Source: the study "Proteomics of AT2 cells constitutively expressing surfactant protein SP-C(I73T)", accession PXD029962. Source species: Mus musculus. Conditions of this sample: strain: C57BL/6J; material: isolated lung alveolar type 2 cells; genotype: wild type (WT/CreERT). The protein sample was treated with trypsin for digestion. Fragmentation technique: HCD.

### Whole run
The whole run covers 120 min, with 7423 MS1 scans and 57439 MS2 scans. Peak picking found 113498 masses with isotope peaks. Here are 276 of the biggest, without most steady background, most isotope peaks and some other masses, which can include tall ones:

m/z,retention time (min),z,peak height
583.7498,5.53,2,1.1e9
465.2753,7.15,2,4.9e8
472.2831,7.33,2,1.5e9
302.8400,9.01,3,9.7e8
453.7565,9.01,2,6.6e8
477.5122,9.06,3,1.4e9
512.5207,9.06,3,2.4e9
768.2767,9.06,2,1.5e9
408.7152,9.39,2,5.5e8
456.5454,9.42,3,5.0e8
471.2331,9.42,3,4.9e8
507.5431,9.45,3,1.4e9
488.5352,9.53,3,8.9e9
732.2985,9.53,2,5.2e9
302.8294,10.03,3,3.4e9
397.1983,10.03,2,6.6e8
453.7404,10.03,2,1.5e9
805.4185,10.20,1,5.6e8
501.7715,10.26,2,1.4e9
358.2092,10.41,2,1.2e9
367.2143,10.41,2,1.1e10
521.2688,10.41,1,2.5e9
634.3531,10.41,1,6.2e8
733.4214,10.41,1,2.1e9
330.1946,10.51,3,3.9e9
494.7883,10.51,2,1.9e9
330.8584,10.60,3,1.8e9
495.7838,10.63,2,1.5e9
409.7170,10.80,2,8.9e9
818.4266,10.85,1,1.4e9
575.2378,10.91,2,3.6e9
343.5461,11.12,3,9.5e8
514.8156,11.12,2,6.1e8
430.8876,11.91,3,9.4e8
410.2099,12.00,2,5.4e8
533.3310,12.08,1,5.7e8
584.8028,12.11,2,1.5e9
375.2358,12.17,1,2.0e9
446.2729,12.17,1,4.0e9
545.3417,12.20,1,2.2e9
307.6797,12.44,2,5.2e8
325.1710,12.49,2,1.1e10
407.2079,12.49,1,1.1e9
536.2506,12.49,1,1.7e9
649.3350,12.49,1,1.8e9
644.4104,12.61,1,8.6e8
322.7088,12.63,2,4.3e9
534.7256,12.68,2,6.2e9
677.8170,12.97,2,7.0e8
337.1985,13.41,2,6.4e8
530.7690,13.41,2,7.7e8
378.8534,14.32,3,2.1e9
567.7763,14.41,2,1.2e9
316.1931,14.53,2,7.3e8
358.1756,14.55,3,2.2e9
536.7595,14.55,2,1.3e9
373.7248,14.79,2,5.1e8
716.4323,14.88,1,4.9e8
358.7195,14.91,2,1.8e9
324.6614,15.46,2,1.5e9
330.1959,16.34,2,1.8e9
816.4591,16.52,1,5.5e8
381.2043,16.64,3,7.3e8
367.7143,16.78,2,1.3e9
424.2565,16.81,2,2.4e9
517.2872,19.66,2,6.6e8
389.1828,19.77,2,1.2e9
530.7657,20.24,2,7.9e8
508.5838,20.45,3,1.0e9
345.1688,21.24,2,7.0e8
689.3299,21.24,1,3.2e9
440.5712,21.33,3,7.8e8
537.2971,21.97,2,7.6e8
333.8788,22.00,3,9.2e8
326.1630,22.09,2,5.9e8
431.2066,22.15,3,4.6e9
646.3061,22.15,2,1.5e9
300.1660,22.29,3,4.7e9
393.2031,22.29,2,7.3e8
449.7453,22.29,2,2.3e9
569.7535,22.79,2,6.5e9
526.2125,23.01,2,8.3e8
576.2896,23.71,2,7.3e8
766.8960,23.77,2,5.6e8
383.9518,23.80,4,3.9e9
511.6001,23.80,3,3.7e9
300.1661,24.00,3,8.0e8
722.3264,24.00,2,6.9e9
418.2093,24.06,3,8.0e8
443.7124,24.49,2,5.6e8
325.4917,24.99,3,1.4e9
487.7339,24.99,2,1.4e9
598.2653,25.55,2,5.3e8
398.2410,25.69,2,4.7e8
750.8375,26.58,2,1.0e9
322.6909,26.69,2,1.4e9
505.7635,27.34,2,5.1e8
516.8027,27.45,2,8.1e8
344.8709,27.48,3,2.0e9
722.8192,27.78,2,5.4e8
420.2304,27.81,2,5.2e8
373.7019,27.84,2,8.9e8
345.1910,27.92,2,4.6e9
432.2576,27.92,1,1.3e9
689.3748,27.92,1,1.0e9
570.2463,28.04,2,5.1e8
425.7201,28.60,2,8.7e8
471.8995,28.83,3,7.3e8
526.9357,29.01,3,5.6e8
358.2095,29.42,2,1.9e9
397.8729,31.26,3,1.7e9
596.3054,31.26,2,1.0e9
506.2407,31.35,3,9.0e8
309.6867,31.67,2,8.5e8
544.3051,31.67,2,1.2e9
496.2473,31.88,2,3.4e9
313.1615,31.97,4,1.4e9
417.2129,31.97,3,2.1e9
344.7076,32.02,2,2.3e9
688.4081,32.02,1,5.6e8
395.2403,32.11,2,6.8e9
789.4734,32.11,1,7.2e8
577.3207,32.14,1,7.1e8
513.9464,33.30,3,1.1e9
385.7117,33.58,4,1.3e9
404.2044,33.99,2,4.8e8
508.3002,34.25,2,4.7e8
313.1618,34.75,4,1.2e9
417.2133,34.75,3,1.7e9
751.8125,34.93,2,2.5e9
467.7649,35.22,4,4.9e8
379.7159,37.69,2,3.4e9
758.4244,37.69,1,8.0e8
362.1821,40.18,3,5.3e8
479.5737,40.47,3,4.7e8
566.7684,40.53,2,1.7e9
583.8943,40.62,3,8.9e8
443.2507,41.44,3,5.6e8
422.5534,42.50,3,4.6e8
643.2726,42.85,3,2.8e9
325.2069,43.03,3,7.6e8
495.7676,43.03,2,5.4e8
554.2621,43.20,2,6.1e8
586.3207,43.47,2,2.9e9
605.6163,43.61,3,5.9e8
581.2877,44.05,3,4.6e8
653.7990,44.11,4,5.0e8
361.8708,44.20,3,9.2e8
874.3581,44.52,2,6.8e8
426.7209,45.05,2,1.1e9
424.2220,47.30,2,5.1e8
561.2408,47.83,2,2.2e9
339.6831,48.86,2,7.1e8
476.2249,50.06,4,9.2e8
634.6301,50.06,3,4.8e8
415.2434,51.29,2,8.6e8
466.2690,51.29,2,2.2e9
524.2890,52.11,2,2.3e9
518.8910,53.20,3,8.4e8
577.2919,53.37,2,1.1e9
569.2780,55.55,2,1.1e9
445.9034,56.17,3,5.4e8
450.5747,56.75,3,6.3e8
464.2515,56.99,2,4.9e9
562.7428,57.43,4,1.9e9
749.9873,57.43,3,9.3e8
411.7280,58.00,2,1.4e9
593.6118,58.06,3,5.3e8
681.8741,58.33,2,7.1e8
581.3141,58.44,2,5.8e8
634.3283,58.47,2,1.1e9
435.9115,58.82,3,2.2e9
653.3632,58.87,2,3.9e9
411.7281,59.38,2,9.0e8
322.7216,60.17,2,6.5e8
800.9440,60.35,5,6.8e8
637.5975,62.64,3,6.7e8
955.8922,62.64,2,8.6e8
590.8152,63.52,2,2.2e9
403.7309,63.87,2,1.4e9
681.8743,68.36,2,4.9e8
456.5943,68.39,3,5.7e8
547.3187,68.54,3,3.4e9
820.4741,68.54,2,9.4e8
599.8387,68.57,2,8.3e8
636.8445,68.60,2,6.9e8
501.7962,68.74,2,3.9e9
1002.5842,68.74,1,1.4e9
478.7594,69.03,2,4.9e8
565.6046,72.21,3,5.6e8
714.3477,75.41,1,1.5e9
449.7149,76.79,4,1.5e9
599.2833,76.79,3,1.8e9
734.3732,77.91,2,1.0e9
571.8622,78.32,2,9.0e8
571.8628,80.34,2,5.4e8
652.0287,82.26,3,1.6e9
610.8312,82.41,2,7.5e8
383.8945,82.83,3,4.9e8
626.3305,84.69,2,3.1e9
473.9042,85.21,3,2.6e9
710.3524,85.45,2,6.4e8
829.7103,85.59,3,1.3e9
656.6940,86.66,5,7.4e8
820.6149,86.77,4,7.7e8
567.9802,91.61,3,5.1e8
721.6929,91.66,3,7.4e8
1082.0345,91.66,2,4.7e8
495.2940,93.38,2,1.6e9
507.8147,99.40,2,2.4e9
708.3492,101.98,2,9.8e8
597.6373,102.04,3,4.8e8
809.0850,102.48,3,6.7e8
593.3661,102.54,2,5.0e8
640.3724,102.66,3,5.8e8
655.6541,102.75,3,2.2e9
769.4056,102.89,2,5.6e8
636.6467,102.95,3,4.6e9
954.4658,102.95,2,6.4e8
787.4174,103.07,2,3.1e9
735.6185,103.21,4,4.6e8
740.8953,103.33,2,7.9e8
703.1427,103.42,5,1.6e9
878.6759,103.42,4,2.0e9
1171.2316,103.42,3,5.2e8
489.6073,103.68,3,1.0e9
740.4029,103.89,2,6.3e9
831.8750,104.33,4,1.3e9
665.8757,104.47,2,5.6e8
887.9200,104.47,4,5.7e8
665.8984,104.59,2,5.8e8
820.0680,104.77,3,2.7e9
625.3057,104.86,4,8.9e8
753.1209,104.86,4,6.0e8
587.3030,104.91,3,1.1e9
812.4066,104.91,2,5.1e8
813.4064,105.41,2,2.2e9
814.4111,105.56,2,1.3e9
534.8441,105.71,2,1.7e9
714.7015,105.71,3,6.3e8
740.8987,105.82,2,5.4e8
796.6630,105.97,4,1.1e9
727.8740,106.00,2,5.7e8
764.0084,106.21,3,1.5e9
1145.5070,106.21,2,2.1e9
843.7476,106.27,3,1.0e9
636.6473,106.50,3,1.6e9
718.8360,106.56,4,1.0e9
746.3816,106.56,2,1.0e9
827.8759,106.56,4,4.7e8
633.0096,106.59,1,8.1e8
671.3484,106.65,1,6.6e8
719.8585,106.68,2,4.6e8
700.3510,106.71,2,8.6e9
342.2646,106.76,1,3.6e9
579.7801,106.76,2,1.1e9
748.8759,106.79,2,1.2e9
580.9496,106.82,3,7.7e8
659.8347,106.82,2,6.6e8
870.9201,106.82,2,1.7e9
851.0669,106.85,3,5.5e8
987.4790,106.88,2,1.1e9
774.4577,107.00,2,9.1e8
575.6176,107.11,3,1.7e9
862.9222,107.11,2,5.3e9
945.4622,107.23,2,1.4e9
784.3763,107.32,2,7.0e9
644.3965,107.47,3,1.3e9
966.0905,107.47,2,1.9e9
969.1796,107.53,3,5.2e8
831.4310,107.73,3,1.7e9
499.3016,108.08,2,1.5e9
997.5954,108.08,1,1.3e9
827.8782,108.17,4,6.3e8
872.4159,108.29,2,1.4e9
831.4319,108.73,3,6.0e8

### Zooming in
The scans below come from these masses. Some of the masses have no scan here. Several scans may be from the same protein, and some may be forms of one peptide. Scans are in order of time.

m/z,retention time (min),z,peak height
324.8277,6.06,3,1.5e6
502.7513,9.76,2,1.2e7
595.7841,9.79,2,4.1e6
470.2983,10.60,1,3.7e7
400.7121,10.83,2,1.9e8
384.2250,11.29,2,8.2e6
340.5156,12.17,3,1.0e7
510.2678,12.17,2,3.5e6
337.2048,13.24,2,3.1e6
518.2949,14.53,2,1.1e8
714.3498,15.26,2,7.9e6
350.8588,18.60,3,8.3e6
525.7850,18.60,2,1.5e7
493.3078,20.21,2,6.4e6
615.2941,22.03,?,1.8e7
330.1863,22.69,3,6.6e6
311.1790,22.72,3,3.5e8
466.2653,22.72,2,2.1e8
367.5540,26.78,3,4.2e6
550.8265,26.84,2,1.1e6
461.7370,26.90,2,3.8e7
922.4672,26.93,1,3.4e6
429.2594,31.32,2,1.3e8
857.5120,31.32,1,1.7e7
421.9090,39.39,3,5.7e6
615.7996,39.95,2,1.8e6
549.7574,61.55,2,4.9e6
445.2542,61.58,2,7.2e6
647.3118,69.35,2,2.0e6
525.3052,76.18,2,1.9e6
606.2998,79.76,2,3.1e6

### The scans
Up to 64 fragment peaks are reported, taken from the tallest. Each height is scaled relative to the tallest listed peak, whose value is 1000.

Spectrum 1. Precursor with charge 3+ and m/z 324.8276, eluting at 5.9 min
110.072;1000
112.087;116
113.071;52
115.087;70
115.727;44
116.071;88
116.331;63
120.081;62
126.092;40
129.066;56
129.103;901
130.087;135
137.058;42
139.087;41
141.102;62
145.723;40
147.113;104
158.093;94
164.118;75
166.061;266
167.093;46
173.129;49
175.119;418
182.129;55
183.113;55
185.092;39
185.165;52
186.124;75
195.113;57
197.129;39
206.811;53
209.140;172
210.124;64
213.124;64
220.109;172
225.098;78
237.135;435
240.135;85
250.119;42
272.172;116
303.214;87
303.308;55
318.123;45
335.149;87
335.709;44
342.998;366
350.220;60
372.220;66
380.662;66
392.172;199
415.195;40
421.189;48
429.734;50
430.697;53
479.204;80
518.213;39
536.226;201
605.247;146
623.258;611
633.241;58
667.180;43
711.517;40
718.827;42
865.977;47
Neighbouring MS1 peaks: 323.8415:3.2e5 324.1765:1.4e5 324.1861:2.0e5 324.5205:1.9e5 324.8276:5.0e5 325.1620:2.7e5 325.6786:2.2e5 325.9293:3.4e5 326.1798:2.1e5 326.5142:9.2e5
Candidates: {"LVHSGSGC[Carbamidomethyl]R": 0.99}
Source protein: Beta-2-syntrophin (Sntb2, Q61235)
Matched peaks:
immonium H 110.07
y6 623.26
y1 175.12
y5 536.23
y3 392.17
y6-H2O 605.25
immonium R-NH3 112.09
y1-NH3 158.09
y2 335.15
y4 479.20
y7^2 380.66
b4-H2O^2 210.12
b3 350.22
a2 185.17
y8-H2O^2 421.19
y2-NH3 318.12
y5-H2O 518.21

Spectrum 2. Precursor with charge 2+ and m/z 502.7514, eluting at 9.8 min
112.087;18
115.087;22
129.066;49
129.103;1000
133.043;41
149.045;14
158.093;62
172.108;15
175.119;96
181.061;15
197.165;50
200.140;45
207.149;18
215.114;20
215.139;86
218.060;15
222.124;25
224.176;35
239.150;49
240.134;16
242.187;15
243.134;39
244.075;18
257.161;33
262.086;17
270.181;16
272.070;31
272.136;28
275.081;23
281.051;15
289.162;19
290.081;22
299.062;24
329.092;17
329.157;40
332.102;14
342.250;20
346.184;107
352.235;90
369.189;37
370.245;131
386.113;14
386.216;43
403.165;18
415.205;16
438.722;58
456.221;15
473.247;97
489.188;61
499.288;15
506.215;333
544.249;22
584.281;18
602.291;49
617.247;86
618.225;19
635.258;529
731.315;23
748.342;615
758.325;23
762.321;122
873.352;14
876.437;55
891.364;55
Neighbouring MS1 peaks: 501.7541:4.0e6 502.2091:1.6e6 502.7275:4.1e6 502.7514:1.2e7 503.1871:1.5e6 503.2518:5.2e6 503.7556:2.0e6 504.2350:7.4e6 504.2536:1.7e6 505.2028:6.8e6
Candidates: {"GAKLEC[Carbamidomethyl]GGGR": 0.99}
Source protein: Aldehyde dehydrogenase 1A1 (Aldh1a1, P24549) (or a close relative)
Matched peaks:
y7 748.34
y6 635.26
y5 506.22
b4 370.25
y4 346.18
y1 175.12
b4-H2O 352.24
y6-H2O 617.25
internal LE-CO 215.14
y1-NH3 158.09
y5-NH3 489.19
y8^2 438.72
y8 876.44
b2 129.07
b3-H2O 239.15
internal AK 200.14
immonium C(cam) 133.04
y4-NH3 329.16
internal LE 243.13
b3 257.16
internal EC[Carbamidomethyl]-H2O 272.07
y3-NH3 272.14
y7-NH3 731.32
internal C[Carbamidomethyl]GG 275.08
internal EC[Carbamidomethyl] 290.08
a4 342.25
y2-NH3 215.11
y3 289.16
y6-NH3 618.23
immonium R-NH3 112.09
internal LEC[Carbamidomethyl] 403.17
internal EC[Carbamidomethyl]-CO 262.09
b3-NH3 240.13
internal C[Carbamidomethyl]G 218.06
b5 499.29
internal KL 242.19
internal C[Carbamidomethyl]GGG 332.10

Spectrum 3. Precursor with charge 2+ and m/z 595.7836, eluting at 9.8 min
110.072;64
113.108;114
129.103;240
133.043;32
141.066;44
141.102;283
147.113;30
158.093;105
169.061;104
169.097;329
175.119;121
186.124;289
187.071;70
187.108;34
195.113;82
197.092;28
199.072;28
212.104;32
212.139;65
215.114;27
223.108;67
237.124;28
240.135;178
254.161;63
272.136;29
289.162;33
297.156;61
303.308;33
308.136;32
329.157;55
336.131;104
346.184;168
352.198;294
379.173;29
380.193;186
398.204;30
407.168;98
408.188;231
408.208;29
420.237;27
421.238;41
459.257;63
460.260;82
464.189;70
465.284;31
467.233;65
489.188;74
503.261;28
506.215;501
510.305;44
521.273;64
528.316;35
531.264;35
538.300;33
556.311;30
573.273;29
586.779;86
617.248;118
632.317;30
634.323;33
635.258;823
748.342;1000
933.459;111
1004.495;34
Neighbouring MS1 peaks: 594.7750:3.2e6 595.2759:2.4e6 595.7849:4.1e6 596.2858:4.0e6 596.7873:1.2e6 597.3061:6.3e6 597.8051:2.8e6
Against scan 2, this peptide measures about 186.06 Da heavier. The two peak together, so the shorter may have broken off the longer in the ion source. Shared peaks include that scan's y1, y3, y4, y5, y6 and y7. Shifted by that mass: that scan's b4 to 556.31 (b5 here).
Candidates: {"EGAK[Carbamidomethyl]LEC[Carbamidomethyl]GGGR": 0.75}
Source protein: Aldehyde dehydrogenase 1A1 (Aldh1a1, P24549) (or a close relative), if the peptide is right
Matched peaks:
y7 748.34
y6 635.26
y5 506.22
y4 346.18
y1 175.12
y6-H2O 617.25
y8 933.46
y1-NH3 158.09
b2-H2O 169.06
prec-H2O^2 586.78
y5-NH3 489.19
b2 187.07
y8^2 467.23
y4-NH3 329.16
a5 528.32
y10^2 531.26
y9 1004.50
y3 289.16
b5-H2O 538.30
immonium C(cam) 133.04
b5 556.31
y3-NH3 272.14
y2-NH3 215.11

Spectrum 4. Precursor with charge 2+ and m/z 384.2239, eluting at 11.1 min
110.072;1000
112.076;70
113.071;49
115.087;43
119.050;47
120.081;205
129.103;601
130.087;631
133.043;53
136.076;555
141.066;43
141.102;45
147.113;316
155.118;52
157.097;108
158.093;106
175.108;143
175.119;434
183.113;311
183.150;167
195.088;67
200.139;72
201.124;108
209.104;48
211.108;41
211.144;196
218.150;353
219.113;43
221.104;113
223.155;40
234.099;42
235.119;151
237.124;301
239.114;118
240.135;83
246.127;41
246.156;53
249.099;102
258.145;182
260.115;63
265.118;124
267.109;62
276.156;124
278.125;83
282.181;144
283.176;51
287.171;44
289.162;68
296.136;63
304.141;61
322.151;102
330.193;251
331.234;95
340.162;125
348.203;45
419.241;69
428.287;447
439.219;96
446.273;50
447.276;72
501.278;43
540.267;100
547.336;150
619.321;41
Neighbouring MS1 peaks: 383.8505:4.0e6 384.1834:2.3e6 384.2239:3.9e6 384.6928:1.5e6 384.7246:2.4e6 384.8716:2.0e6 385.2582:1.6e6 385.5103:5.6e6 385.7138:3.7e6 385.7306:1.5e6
Candidates: {"TTHPLAK": 0.99}
Source protein: Parkinson disease protein 7 homolog (Park7, Q99LX0)
Matched peaks:
immonium H 110.07
y1-NH3 130.09
y1-H2O 129.10
y4 428.29
y2 218.15
y1 147.11
internal PLA 282.18
a2 175.11
b3 340.16
y2-NH3 201.12
b3-H2O 322.15
y3 331.23
y2-H2O 200.14
internal HPLA 419.24
y5^2 283.18
internal HPL 348.20
b4^2 219.11

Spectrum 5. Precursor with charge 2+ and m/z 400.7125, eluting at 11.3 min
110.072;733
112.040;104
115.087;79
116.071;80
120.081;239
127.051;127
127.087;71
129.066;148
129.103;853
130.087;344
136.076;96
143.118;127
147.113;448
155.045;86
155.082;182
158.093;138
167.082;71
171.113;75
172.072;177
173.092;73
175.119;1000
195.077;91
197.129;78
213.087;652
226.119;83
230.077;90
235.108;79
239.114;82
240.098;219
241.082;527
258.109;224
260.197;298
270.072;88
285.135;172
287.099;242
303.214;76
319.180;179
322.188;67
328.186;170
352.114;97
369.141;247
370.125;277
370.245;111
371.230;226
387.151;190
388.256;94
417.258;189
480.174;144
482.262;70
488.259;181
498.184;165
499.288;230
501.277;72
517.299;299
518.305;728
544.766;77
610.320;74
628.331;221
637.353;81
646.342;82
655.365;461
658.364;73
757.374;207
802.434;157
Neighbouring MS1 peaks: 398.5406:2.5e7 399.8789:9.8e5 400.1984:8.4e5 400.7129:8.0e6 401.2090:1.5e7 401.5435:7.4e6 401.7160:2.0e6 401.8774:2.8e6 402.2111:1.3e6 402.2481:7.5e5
Candidates: {"EPNEALK": 0.75}
Source protein: Protein O-mannosyl-transferase TMTC3 (Tmtc3, Q8BRH0), if the peptide is right
Matched peaks:
y1-H2O 129.10
y1 147.11
y1-NH3 130.09
y2 260.20

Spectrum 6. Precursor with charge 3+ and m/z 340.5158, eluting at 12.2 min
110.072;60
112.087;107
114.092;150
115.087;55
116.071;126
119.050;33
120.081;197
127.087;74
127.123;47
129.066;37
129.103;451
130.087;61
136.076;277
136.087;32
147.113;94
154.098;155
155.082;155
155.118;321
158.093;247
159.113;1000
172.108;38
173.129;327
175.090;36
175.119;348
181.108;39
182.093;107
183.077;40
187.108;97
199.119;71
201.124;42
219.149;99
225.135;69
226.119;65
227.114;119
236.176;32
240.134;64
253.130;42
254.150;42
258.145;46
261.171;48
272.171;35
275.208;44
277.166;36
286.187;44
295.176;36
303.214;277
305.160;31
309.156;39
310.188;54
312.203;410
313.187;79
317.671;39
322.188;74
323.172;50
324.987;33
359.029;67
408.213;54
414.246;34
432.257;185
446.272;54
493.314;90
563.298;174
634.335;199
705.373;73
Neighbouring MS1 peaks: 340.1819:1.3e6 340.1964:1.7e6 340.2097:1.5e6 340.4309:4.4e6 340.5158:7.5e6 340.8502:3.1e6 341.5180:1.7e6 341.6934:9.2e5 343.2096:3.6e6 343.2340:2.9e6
Candidates: {"SVQAAMEKR": 0.99}
Source protein: Delta(3,5)-Delta(2,4)-dienoyl-CoA isomerase, mitochondrial (Ech1, O35459)
Matched peaks:
a2 159.11
y1 175.12
y2 303.21
y1-NH3 158.09
y5 634.34
y3 432.26
y4 563.30
immonium R-NH3 112.09
b2 187.11
y6 705.37
y7-H2O^2 408.21
y2-NH3 286.19
y5^2 317.67
y5-NH3^2 309.16
y3-H2O 414.25

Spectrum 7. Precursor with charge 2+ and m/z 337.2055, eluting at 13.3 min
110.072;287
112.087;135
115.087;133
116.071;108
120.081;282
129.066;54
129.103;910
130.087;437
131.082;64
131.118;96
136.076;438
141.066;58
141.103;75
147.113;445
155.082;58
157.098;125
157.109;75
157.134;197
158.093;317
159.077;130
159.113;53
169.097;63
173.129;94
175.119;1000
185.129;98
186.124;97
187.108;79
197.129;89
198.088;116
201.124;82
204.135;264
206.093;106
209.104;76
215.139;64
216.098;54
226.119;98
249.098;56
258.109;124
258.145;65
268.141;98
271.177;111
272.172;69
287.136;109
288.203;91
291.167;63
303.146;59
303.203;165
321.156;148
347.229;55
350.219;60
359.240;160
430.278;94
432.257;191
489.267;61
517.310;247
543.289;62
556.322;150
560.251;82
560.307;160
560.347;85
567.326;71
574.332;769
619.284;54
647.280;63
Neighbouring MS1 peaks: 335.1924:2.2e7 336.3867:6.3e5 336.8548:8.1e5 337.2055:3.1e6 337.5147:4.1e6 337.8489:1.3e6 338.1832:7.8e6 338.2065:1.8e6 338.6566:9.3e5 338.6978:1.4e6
Candidates: {"VGSAALR": 0.99}
Source protein: Treacle protein (Tcof1, O08784)
Matched peaks:
y1 175.12
a2 129.10
y6 574.33
y1-NH3 158.09
y5 517.31
y3 359.24
y6-H2O 556.32
immonium R-NH3 112.09
b2 157.10
internal GSA-H2O 198.09
y2-NH3 271.18
internal GSAA 287.14
b3-H2O 226.12
y4 430.28
y2 288.20
y1-H2O 157.11
internal GSA 216.10

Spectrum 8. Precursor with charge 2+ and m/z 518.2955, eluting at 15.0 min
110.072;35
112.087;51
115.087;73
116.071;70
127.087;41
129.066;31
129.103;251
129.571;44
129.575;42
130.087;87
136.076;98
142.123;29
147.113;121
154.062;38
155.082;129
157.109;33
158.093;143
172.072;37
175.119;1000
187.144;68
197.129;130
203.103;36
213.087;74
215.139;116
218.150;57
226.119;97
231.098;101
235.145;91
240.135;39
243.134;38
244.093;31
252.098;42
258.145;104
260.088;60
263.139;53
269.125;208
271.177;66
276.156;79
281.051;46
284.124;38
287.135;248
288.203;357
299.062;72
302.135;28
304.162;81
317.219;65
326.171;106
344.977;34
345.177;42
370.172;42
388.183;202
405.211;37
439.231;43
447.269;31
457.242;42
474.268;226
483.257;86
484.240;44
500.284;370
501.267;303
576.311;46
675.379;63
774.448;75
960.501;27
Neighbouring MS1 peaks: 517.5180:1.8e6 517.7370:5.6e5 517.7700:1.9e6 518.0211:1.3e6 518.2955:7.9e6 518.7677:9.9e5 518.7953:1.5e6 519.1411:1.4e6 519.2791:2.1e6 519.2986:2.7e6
Candidates: no reliable match

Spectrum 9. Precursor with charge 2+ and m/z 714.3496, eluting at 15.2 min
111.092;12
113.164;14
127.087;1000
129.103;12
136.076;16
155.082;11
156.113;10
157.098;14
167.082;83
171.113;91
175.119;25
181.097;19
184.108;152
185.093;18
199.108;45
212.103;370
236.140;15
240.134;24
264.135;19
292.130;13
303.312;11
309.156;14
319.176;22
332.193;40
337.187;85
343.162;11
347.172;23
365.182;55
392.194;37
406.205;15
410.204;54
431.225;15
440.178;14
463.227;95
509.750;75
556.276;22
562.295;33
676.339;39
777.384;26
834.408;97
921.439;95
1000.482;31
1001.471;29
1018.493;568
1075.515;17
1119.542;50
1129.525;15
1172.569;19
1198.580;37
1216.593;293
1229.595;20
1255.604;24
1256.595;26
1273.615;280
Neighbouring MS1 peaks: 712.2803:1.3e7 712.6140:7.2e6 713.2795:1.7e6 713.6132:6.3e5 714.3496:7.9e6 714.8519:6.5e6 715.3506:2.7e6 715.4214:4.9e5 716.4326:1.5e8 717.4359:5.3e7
Candidates: {"[Carbamidomethyl]-PGPTPSGTNVGSSGR": 0.75}
Source protein: Protein transport protein Sec61 subunit beta (Sec61b, Q9CQS8), if the peptide is right
Matched peaks:
a1 127.09
y11 1018.49
b2 212.10
y13 1216.59
y14 1273.62
a2 184.11
y9 834.41
y5 463.23
y10 921.44
internal PT-CO 171.11
internal PS-H2O 167.08
y11^2 509.75
b4 410.20
y12 1119.54
internal PT 199.11
y7 676.34
y13-H2O 1198.58
b4-H2O 392.19
y6 562.30
y11-H2O 1000.48
y11-NH3 1001.47
y8 777.38
y14-NH3 1256.60
y1 175.12
y14-H2O 1255.60
y3 319.18
internal PSGTNV 556.28
internal PT-H2O 181.10
internal PS 185.09
y4 406.21
internal VG 157.10
b3 309.16
internal VG-CO 129.10
b1 155.08
internal TPSG 343.16

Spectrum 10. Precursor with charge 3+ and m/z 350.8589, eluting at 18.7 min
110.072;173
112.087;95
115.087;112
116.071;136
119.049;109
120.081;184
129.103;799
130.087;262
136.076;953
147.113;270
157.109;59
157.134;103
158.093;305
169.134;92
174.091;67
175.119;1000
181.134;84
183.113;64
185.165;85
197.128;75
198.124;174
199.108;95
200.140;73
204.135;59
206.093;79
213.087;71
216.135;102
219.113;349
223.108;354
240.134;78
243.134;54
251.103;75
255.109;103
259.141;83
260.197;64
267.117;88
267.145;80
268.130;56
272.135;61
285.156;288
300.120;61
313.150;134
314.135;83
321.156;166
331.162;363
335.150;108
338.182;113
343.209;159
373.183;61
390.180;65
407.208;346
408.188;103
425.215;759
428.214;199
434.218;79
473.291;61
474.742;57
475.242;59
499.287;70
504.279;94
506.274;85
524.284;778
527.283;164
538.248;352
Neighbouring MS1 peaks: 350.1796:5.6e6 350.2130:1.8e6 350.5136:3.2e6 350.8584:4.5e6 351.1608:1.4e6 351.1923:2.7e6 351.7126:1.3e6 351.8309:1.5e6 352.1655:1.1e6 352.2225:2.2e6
Candidates: {"KSDPVVSYR": 0.99}
Source protein: Elongation factor 2 (Eef2, P58252)
Matched peaks:
y1 175.12
immonium Y 136.08
y4 524.28
y3 425.22
b3 331.16
internal SY-CO 223.11
y3-H2O 407.21
y1-NH3 158.09
b4 428.21
b2-H2O 198.12
y2-NH3 321.16
b5 527.28
b3-H2O 313.15
y2 338.18
y3-NH3 408.19
b2 216.14
b2-NH3 199.11
immonium R-NH3 112.09
internal PV-CO 169.13
y4-H2O 506.27
b3-NH3 314.14
internal PV 197.13
internal SY 251.10
internal DP 213.09
a5 499.29
internal SDP 300.12
y1-H2O 157.11

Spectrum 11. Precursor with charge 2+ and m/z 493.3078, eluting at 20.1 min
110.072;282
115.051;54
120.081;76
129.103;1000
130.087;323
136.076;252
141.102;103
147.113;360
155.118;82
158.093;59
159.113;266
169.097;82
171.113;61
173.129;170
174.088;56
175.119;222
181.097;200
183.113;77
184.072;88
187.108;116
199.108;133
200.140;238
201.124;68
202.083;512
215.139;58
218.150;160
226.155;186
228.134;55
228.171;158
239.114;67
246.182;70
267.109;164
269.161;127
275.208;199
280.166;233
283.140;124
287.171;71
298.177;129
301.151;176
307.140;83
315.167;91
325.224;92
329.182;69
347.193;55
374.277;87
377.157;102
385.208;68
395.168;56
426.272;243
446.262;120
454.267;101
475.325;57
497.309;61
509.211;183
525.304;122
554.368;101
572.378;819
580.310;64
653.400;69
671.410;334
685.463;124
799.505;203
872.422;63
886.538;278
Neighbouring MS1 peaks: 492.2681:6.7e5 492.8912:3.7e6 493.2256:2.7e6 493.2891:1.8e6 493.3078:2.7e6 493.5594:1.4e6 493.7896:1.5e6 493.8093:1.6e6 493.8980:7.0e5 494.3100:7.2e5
Candidates: {"VSNLPTVKK": 0.99}
Source protein: Glutathione S-transferase A3 (Gsta3, P30115)
Matched peaks:
y1-H2O 129.10
y5 572.38
y1 147.11
y1-NH3 130.09
y8 886.54
a2 159.11
internal PTVK 426.27
internal PTV-H2O 280.17
y7 799.51
y2 275.21
b3 301.15
internal PTV 298.18
y6 685.46
b3-H2O 283.14
b2 187.11
y5-H2O 554.37
internal SNL 315.17
y3 374.28
b2-H2O 169.10
y4 475.33

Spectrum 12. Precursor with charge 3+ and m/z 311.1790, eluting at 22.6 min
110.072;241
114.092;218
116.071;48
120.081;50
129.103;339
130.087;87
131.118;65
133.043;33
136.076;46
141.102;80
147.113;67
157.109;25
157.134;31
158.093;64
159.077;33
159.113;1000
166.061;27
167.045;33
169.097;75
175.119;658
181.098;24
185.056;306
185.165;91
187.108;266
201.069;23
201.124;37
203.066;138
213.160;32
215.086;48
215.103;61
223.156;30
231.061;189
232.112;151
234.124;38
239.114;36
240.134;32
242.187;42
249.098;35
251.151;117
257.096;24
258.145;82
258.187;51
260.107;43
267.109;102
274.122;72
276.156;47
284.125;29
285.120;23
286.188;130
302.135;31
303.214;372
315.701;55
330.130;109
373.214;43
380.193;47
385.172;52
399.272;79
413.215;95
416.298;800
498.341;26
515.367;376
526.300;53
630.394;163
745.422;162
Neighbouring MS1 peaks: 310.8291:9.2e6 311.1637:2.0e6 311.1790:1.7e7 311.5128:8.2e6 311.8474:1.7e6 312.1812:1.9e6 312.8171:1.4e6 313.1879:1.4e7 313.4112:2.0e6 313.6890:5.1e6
Candidates: {"SVDDVIKR": 0.99}
Source protein: Aldehyde dehydrogenase 1A1 (Aldh1a1, P24549)
Matched peaks:
a2 159.11
y3 416.30
y1 175.12
y4 515.37
y2 303.21
b2 187.11
internal DD 231.06
y5 630.39
y6 745.42
internal DD-CO 203.07
y2-NH3 286.19
internal VDD 330.13
internal VI-CO 185.17
y3-NH3 399.27
b2-H2O 169.10
y1-NH3 158.09
internal VD 215.10
y5^2 315.70
y4^2 258.19
y6^2 373.21
internal IK 242.19
internal VI 213.16
b3 302.14
b3-H2O 284.13
y4-NH3 498.34
y1-H2O 157.11

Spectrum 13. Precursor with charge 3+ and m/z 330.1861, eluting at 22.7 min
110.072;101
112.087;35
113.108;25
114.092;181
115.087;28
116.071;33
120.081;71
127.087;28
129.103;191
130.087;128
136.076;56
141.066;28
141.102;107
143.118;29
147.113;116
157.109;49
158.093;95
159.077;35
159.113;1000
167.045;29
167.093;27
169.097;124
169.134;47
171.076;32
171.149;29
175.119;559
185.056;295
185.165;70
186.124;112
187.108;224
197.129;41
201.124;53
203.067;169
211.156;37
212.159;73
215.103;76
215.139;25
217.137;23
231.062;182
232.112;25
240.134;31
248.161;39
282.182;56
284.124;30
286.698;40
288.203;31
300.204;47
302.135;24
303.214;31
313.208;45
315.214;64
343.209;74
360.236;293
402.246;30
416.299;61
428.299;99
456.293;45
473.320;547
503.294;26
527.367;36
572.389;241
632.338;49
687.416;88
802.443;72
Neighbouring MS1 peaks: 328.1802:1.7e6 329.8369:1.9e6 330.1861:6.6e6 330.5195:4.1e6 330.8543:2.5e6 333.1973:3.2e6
Against scan 12, this peptide measures about 57.02 Da heavier. The peaks in common include scan 12's b2, b3 and y1. Moved by the same mass, divided by the ion's charge: scan 12's y2 to 360.24, y3 to 473.32, y4 to 572.39, y4^2 to 286.70, y5 to 687.42.
Candidates: {"SVDDVIK[Carbamidomethyl]R": 0.75}
Source protein: Aldehyde dehydrogenase 1A1 (Aldh1a1, P24549), if the peptide is right
Matched peaks:
a2 159.11
y1 175.12
y3 473.32
y2 360.24
y4 572.39
b2 187.11
internal DD 231.06
internal DD-CO 203.07
b2-H2O 169.10
y1-NH3 158.09
y5 687.42
internal VD 215.10
y2-NH3 343.21
y6 802.44
y1-H2O 157.11
y3-NH3 456.29
y4^2 286.70
immonium R-NH3 112.09
b3-H2O 284.12
b3 302.14

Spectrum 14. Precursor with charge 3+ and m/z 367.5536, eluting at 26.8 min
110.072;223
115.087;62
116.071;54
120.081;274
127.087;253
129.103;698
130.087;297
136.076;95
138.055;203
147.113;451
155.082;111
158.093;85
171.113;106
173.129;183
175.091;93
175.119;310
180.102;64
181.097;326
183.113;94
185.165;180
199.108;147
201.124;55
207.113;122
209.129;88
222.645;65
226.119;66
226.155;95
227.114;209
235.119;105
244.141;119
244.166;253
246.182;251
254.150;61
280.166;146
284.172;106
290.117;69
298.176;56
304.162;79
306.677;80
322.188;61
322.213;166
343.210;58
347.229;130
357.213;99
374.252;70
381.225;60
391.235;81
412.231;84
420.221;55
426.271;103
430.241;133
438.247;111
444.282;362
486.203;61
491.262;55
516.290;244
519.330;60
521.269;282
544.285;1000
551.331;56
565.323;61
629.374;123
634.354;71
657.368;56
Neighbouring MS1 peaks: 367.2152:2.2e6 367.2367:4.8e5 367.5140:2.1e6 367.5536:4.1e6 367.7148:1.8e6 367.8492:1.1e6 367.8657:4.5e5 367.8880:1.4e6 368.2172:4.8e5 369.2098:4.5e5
Candidates: {"SRVSNLPTVK": 0.99}
Source protein: Glutathione S-transferase A3 (Gsta3, P30115)
Matched peaks:
b5 544.29
y1-H2O 129.10
y1 147.11
y4 444.28
y1-NH3 130.09
y2 246.18
a5 516.29
b2-NH3 227.11
internal PTV-H2O 280.17
b4 430.24
y3 347.23
a6 629.37
b4-NH3^2 207.11
b2 244.14
y4-H2O 426.27
b4-H2O 412.23
y4^2 222.65
b3 343.21
internal PTV 298.18
b6 657.37

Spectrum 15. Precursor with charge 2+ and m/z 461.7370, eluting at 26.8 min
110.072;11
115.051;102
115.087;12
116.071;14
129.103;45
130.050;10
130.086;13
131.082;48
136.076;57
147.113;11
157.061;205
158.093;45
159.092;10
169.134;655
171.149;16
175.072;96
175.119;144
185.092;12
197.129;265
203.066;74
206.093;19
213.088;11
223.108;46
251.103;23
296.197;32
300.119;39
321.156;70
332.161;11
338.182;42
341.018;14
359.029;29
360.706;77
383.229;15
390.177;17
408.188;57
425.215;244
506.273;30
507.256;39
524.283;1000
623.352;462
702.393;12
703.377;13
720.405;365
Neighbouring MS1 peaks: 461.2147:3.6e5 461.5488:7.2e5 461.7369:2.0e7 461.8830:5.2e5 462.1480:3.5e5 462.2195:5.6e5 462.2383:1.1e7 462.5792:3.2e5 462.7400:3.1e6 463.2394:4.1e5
Relative to scan 10, the neutral mass is about 128.10 Da lighter. Recurring here: scan 10's y1, y2, y3 and y4. Shifted by that mass: scan 10's b3 to 203.07 (b2 here), b4 to 300.12 (b3 here).
Candidates: {"SDPVVSYR": 0.99}
Source protein: Elongation factor 2 (Eef2, P58252)
Matched peaks:
y4 524.28
internal PV-CO 169.13
y5 623.35
y6 720.41
internal PV 197.13
y3 425.22
y1 175.12
a2 175.07
y6^2 360.71
b2 203.07
y2-NH3 321.16
y3-NH3 408.19
immonium Y 136.08
internal SY-CO 223.11
y1-NH3 158.09
y2 338.18
y4-NH3 507.26
b3 300.12
internal PVV 296.20
y4-H2O 506.27
internal SY 251.10
internal PVVS 383.23
y6-NH3 703.38
y6-H2O 702.39
internal DP-CO 185.09
internal DP 213.09

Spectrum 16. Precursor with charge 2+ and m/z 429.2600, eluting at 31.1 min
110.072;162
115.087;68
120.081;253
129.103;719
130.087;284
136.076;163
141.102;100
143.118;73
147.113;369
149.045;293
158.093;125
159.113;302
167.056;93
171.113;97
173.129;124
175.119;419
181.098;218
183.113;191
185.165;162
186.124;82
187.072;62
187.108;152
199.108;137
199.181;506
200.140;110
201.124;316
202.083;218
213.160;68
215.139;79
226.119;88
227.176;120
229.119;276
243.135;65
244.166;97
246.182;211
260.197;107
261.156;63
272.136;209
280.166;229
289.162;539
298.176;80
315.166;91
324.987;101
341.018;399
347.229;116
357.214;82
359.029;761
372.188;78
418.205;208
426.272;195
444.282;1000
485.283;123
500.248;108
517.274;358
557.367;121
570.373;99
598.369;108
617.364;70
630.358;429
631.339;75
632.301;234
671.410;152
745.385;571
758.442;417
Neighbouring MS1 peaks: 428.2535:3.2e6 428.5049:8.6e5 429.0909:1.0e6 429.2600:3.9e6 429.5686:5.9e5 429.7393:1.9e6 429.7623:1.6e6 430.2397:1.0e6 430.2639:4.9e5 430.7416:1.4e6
Against scan 11, this peptide measures about 128.10 Da lighter. The peaks in common include that scan's b2 and y1. Moved by the same mass: scan 11's y3 to 246.18 (y2 here), y4 to 347.23 (y3 here), y5 to 444.28 (y4 here), y6 to 557.37 (y5 here), y7 to 671.41 (y6 here).
Candidates: {"VSNLPTVK": 0.99}
Source protein: Glutathione S-transferase A3 (Gsta3, P30115)
Matched peaks:
y4 444.28
y1-H2O 129.10
y7 758.44
y1 147.11
a2 159.11
y1-NH3 130.09
internal PTV-H2O 280.17
y2 246.18
y4-H2O 426.27
y6 671.41
b2 187.11
y5 557.37
y3 347.23
internal SNL 315.17
internal PTV 298.18

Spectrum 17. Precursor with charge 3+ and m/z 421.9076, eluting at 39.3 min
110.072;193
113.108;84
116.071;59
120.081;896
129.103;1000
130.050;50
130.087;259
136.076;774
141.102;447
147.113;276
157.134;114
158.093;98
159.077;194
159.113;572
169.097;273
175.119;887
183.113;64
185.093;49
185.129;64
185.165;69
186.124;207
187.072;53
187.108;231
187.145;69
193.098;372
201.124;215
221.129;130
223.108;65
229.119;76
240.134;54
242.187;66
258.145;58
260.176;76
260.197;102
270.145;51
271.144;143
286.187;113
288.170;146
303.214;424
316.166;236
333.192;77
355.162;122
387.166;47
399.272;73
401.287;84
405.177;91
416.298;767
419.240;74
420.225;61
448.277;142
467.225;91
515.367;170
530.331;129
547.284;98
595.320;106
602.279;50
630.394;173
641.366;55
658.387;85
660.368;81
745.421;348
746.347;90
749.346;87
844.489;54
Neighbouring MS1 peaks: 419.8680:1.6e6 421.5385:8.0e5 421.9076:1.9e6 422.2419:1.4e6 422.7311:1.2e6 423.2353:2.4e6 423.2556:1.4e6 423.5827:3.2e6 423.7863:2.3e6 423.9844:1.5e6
Candidates: {"FK[Carbamidomethyl]SVDDVIKR": 0.40, "[Carbamidomethyl]-FKSVDDVIKR": 0.30}
Source protein: Aldehyde dehydrogenase 1A1 (Aldh1a1, P24549), if the peptide is right
Matched peaks for the first candidate:
immonium F 120.08
y1 175.12
y3 416.30
y2 303.21
y6 745.42
b2-NH3 316.17
y5 630.39
y4 515.37
y2-NH3 286.19
y1-NH3 158.09
b6 749.35
b2 333.19
y3-NH3 399.27
b3 420.23
y7 844.49

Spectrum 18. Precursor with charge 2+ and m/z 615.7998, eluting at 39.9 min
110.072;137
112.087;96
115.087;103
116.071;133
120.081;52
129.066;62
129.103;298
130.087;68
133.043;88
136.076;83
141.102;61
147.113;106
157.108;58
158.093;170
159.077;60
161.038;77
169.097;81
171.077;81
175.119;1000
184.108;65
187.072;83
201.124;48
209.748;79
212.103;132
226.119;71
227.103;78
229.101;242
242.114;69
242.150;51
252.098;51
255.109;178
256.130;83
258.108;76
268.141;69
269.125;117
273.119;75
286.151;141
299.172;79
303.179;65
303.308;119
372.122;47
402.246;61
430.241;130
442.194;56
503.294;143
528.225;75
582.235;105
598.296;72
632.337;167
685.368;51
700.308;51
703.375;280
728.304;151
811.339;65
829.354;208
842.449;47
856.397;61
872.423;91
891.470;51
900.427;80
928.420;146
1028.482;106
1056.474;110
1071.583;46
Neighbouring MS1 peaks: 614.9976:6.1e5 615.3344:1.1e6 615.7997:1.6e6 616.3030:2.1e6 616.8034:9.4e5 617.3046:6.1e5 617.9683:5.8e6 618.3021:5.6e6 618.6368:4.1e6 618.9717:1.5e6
Candidates: {"C[Pyro-carbamidomethyl]IDRAETVQR": 0.70}
Source protein: Mitochondria-eating protein (Spata18, Q0P557), if the peptide is right
Matched peaks:
y1 175.12
y6 703.38
a2 229.10
b7 829.35
y1-NH3 158.09
y5 632.34
b6 728.30
b8 928.42
y4 503.29
y2-NH3 286.15
y7^2 430.24
b9 1056.47
a9 1028.48
b5-NH3 582.24
immonium R-NH3 112.09
a8 900.43
b4 528.23
y2 303.18
b7-H2O 811.34
y3 402.25
y1-H2O 157.11
y6-H2O 685.37
a6 700.31
internal TV 201.12
b3 372.12
y7-NH3 842.45

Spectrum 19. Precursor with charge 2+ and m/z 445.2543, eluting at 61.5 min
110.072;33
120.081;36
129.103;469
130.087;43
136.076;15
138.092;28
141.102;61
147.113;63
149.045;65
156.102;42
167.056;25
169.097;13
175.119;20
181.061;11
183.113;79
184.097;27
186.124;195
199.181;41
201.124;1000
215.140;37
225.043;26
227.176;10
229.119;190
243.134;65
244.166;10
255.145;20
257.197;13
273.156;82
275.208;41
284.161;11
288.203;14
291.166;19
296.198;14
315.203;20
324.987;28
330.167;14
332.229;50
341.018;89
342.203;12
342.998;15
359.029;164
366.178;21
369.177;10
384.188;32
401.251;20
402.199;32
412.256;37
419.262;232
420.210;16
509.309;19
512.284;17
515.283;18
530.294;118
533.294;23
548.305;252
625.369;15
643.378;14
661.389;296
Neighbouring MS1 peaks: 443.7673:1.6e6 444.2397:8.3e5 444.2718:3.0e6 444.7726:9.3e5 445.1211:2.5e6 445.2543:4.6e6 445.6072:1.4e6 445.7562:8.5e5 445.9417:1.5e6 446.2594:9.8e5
Candidates: {"DLIESGKK": 0.99}
Source protein: Aldehyde dehydrogenase 1A1 (Aldh1a1, P24549)
Matched peaks:
a2 201.12
y1-H2O 129.10
y6 661.39
y5 548.31
y4 419.26
internal GK 186.12
b2 229.12
y5-H2O 530.29
internal SGK 273.16
internal IE 243.13
y1 147.11
y3 332.23
y1-NH3 130.09
y2 275.21
internal LI-CO 199.18
internal IE-CO 215.14
internal ESGK 402.20
y4-H2O 401.25
y3-NH3 315.20
internal SGK-H2O 255.15
internal IES 330.17
y6-H2O 643.38
y2-H2O 257.20
b3 342.20
internal LI 227.18

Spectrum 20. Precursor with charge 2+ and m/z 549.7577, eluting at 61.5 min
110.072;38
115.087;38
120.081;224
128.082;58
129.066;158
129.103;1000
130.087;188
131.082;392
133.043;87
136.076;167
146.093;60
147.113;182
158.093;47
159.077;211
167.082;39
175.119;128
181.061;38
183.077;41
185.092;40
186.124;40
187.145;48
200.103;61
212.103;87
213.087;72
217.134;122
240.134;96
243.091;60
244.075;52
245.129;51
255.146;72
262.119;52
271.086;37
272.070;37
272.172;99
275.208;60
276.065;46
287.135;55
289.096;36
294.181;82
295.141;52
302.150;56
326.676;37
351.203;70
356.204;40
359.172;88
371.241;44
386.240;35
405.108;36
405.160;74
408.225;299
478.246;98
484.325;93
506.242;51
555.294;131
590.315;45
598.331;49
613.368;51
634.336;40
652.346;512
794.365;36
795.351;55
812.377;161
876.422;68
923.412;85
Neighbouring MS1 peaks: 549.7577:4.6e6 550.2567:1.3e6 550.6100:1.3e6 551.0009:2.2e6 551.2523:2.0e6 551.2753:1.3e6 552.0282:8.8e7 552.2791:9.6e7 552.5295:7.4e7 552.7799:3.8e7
Candidates: {"SAQC[Carbamidomethyl]PFGGFK": 0.99}
Source protein: Aldehyde dehydrogenase 1A1 (Aldh1a1, P24549)
Matched peaks:
y1-H2O 129.10
y6 652.35
a2 131.08
y4 408.23
immonium F 120.08
b2 159.08
y1-NH3 130.09
y1 147.11
y7 812.38
y5 555.29
internal PF-CO 217.13
internal PFGG 359.17
immonium C(cam) 133.04
y8-NH3 923.41
y2 294.18
internal C[Carbamidomethyl]PF 405.16
y3 351.20
internal AQ 200.10
internal PFG 302.15
b3 287.14
y7-NH3 795.35
internal FGG 262.12
y9^2 506.24
internal PF 245.13
y6^2 326.68
internal QC[Carbamidomethyl] 289.10

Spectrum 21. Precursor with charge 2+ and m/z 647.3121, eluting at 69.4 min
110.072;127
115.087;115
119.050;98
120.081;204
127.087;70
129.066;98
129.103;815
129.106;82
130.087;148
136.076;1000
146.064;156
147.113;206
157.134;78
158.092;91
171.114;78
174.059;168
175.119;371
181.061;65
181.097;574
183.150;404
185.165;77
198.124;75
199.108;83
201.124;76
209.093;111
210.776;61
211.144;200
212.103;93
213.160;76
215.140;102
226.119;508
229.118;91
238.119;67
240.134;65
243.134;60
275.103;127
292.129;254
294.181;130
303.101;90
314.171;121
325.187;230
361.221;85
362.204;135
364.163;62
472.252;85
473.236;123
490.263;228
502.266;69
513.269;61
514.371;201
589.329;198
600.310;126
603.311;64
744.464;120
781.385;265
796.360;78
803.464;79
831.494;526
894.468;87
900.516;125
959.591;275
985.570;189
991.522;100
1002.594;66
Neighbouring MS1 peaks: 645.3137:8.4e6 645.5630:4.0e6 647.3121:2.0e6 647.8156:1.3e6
Candidates: {"[Acetyl]-MEPLYQQTNK": 0.99}
Source protein: Golgi SNAP receptor complex member 2 (Gosr2, O35166)
Matched peaks:
immonium Y 136.08
y1-H2O 129.10
y6 781.39
y4 490.26
y1 147.11
b1 174.06
a1 146.06
y1-NH3 130.09
y3 362.20
a2 275.10
y5-H2O 600.31
y4-NH3 473.24
y8 991.52
b2 303.10
y7 894.47
y4-H2O 472.25
internal PLYQ 502.27

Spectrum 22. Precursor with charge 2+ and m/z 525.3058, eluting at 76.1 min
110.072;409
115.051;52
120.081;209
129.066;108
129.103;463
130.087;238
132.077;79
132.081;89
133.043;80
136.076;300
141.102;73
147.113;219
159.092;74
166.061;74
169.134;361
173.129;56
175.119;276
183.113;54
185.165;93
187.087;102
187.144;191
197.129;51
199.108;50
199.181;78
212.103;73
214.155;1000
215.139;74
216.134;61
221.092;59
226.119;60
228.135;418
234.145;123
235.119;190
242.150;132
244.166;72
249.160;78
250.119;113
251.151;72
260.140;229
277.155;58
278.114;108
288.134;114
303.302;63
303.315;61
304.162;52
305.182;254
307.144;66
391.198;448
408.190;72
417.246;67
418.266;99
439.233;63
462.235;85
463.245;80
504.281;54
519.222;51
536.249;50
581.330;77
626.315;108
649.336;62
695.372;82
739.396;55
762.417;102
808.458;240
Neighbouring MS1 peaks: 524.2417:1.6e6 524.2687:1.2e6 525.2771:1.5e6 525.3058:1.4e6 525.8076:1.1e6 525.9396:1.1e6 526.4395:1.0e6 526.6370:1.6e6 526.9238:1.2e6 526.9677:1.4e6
Candidates: {"[Carbamidomethyl]-AILNYIASK": 0.85}
Source protein: Glutathione S-transferase A3 (Gsta3, P30115)
Matched peaks:
a2 214.16
y1-H2O 129.10
internal LNY 391.20
immonium Y 136.08
y3 305.18
y7 808.46
y1-NH3 130.09
y1 147.11
b2 242.15
y2 234.15
b1 129.07
y4 418.27
internal NYIA 462.24
y6 695.37
y5 581.33
y2-H2O 216.13
internal ILNY 504.28

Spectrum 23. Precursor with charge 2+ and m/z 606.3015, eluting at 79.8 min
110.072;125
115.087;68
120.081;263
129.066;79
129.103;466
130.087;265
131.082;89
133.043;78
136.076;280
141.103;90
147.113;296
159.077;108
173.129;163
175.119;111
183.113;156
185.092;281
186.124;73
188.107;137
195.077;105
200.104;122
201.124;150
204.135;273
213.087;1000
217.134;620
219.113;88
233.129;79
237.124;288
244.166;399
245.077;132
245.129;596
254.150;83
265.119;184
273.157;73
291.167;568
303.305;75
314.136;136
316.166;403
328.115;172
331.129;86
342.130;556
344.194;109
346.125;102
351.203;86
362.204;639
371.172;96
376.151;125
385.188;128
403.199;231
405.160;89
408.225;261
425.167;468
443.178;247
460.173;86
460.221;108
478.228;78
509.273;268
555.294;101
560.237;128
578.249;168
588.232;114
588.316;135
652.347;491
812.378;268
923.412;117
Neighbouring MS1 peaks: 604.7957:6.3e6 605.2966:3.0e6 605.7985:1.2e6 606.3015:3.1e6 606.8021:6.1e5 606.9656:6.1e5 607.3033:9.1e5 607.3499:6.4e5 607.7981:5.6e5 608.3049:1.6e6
Compared with scan 20, this peptide measures about 113.09 Da heavier. The peaks in common include that scan's y1, y3, y4, y5, y6 and y7.
Candidates: {"LSAQC[Carbamidomethyl]PFGGFK": 0.98}
Source protein: Aldehyde dehydrogenase 1A1 (Aldh1a1, P24549)
Matched peaks:
y6 652.35
y1-H2O 129.10
a3 244.17
y1 147.11
y7 812.38
y1-NH3 130.09
immonium F 120.08
y4 408.23
a2 173.13
b2-H2O 183.11
b2 201.12
y8-NH3 923.41
y5 555.29
internal C[Carbamidomethyl]PF 405.16
y3 351.20
b3-H2O 254.15
immonium C(cam) 133.04

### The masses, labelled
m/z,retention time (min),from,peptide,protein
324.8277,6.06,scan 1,LVHSGSGC[Carbamidomethyl]R,Sntb2
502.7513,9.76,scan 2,GAKLEC[Carbamidomethyl]GGGR,Aldh1a1 (or a close relative)
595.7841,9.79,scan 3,EGAK[Carbamidomethyl]LEC[Carbamidomethyl]GGGR (uncertain),"Aldh1a1 (or a close relative), if the peptide is right"
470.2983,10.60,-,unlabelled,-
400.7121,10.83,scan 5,EPNEALK (uncertain),"Tmtc3, if the peptide is right"
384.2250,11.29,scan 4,TTHPLAK,Park7
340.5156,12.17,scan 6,SVQAAMEKR,Ech1
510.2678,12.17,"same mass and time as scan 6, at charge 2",SVQAAMEKR,Ech1
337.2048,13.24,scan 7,VGSAALR,Tcof1
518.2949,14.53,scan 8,unlabelled,-
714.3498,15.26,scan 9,[Carbamidomethyl]-PGPTPSGTNVGSSGR (uncertain),"Sec61b, if the peptide is right"
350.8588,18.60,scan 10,KSDPVVSYR,Eef2
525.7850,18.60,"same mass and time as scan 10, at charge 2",KSDPVVSYR,Eef2
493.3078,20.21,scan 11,VSNLPTVKK,Gsta3
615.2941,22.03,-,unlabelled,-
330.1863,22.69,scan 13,SVDDVIK[Carbamidomethyl]R (uncertain),"Aldh1a1, if the peptide is right"
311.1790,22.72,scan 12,SVDDVIKR,Aldh1a1
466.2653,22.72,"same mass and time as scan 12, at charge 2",SVDDVIKR,Aldh1a1
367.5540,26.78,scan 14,SRVSNLPTVK,Gsta3
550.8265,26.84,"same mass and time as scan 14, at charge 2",SRVSNLPTVK,Gsta3
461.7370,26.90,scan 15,SDPVVSYR,Eef2
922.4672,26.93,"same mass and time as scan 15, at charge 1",SDPVVSYR,Eef2
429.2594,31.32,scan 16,VSNLPTVK,Gsta3
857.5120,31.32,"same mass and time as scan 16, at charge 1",VSNLPTVK,Gsta3
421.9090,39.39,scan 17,FK[Carbamidomethyl]SVDDVIKR (only a guess),"Aldh1a1, if the peptide is right"
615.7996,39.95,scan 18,C[Pyro-carbamidomethyl]IDRAETVQR (uncertain),"Spata18, if the peptide is right"
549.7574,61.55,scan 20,SAQC[Carbamidomethyl]PFGGFK,Aldh1a1
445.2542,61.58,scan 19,DLIESGKK,Aldh1a1
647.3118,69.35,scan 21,[Acetyl]-MEPLYQQTNK,Gosr2
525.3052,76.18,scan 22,[Carbamidomethyl]-AILNYIASK,Gsta3
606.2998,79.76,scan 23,LSAQC[Carbamidomethyl]PFGGFK,Aldh1a1

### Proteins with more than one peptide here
- Scans 2, 12, 19, 20 and 23: 5 peptides of Aldehyde dehydrogenase 1A1 (Aldh1a1, P24549). These scans cover residues 356-363, 365-374, 413-420 and 460-470 of its 501 residues. 1 of the peptides could also come from a close relative. Scans 3, 13 and 17 may belong here too.
- Scans 10 and 15: 2 peptides of Elongation factor 2 (Eef2, P58252). These scans cover residues 572-580 of its 858 residues.
- Scans 11, 14, 16 and 22: 4 peptides of Glutathione S-transferase A3 (Gsta3, P30115). These scans cover residues 70-78 and 186-196 of its 221 residues.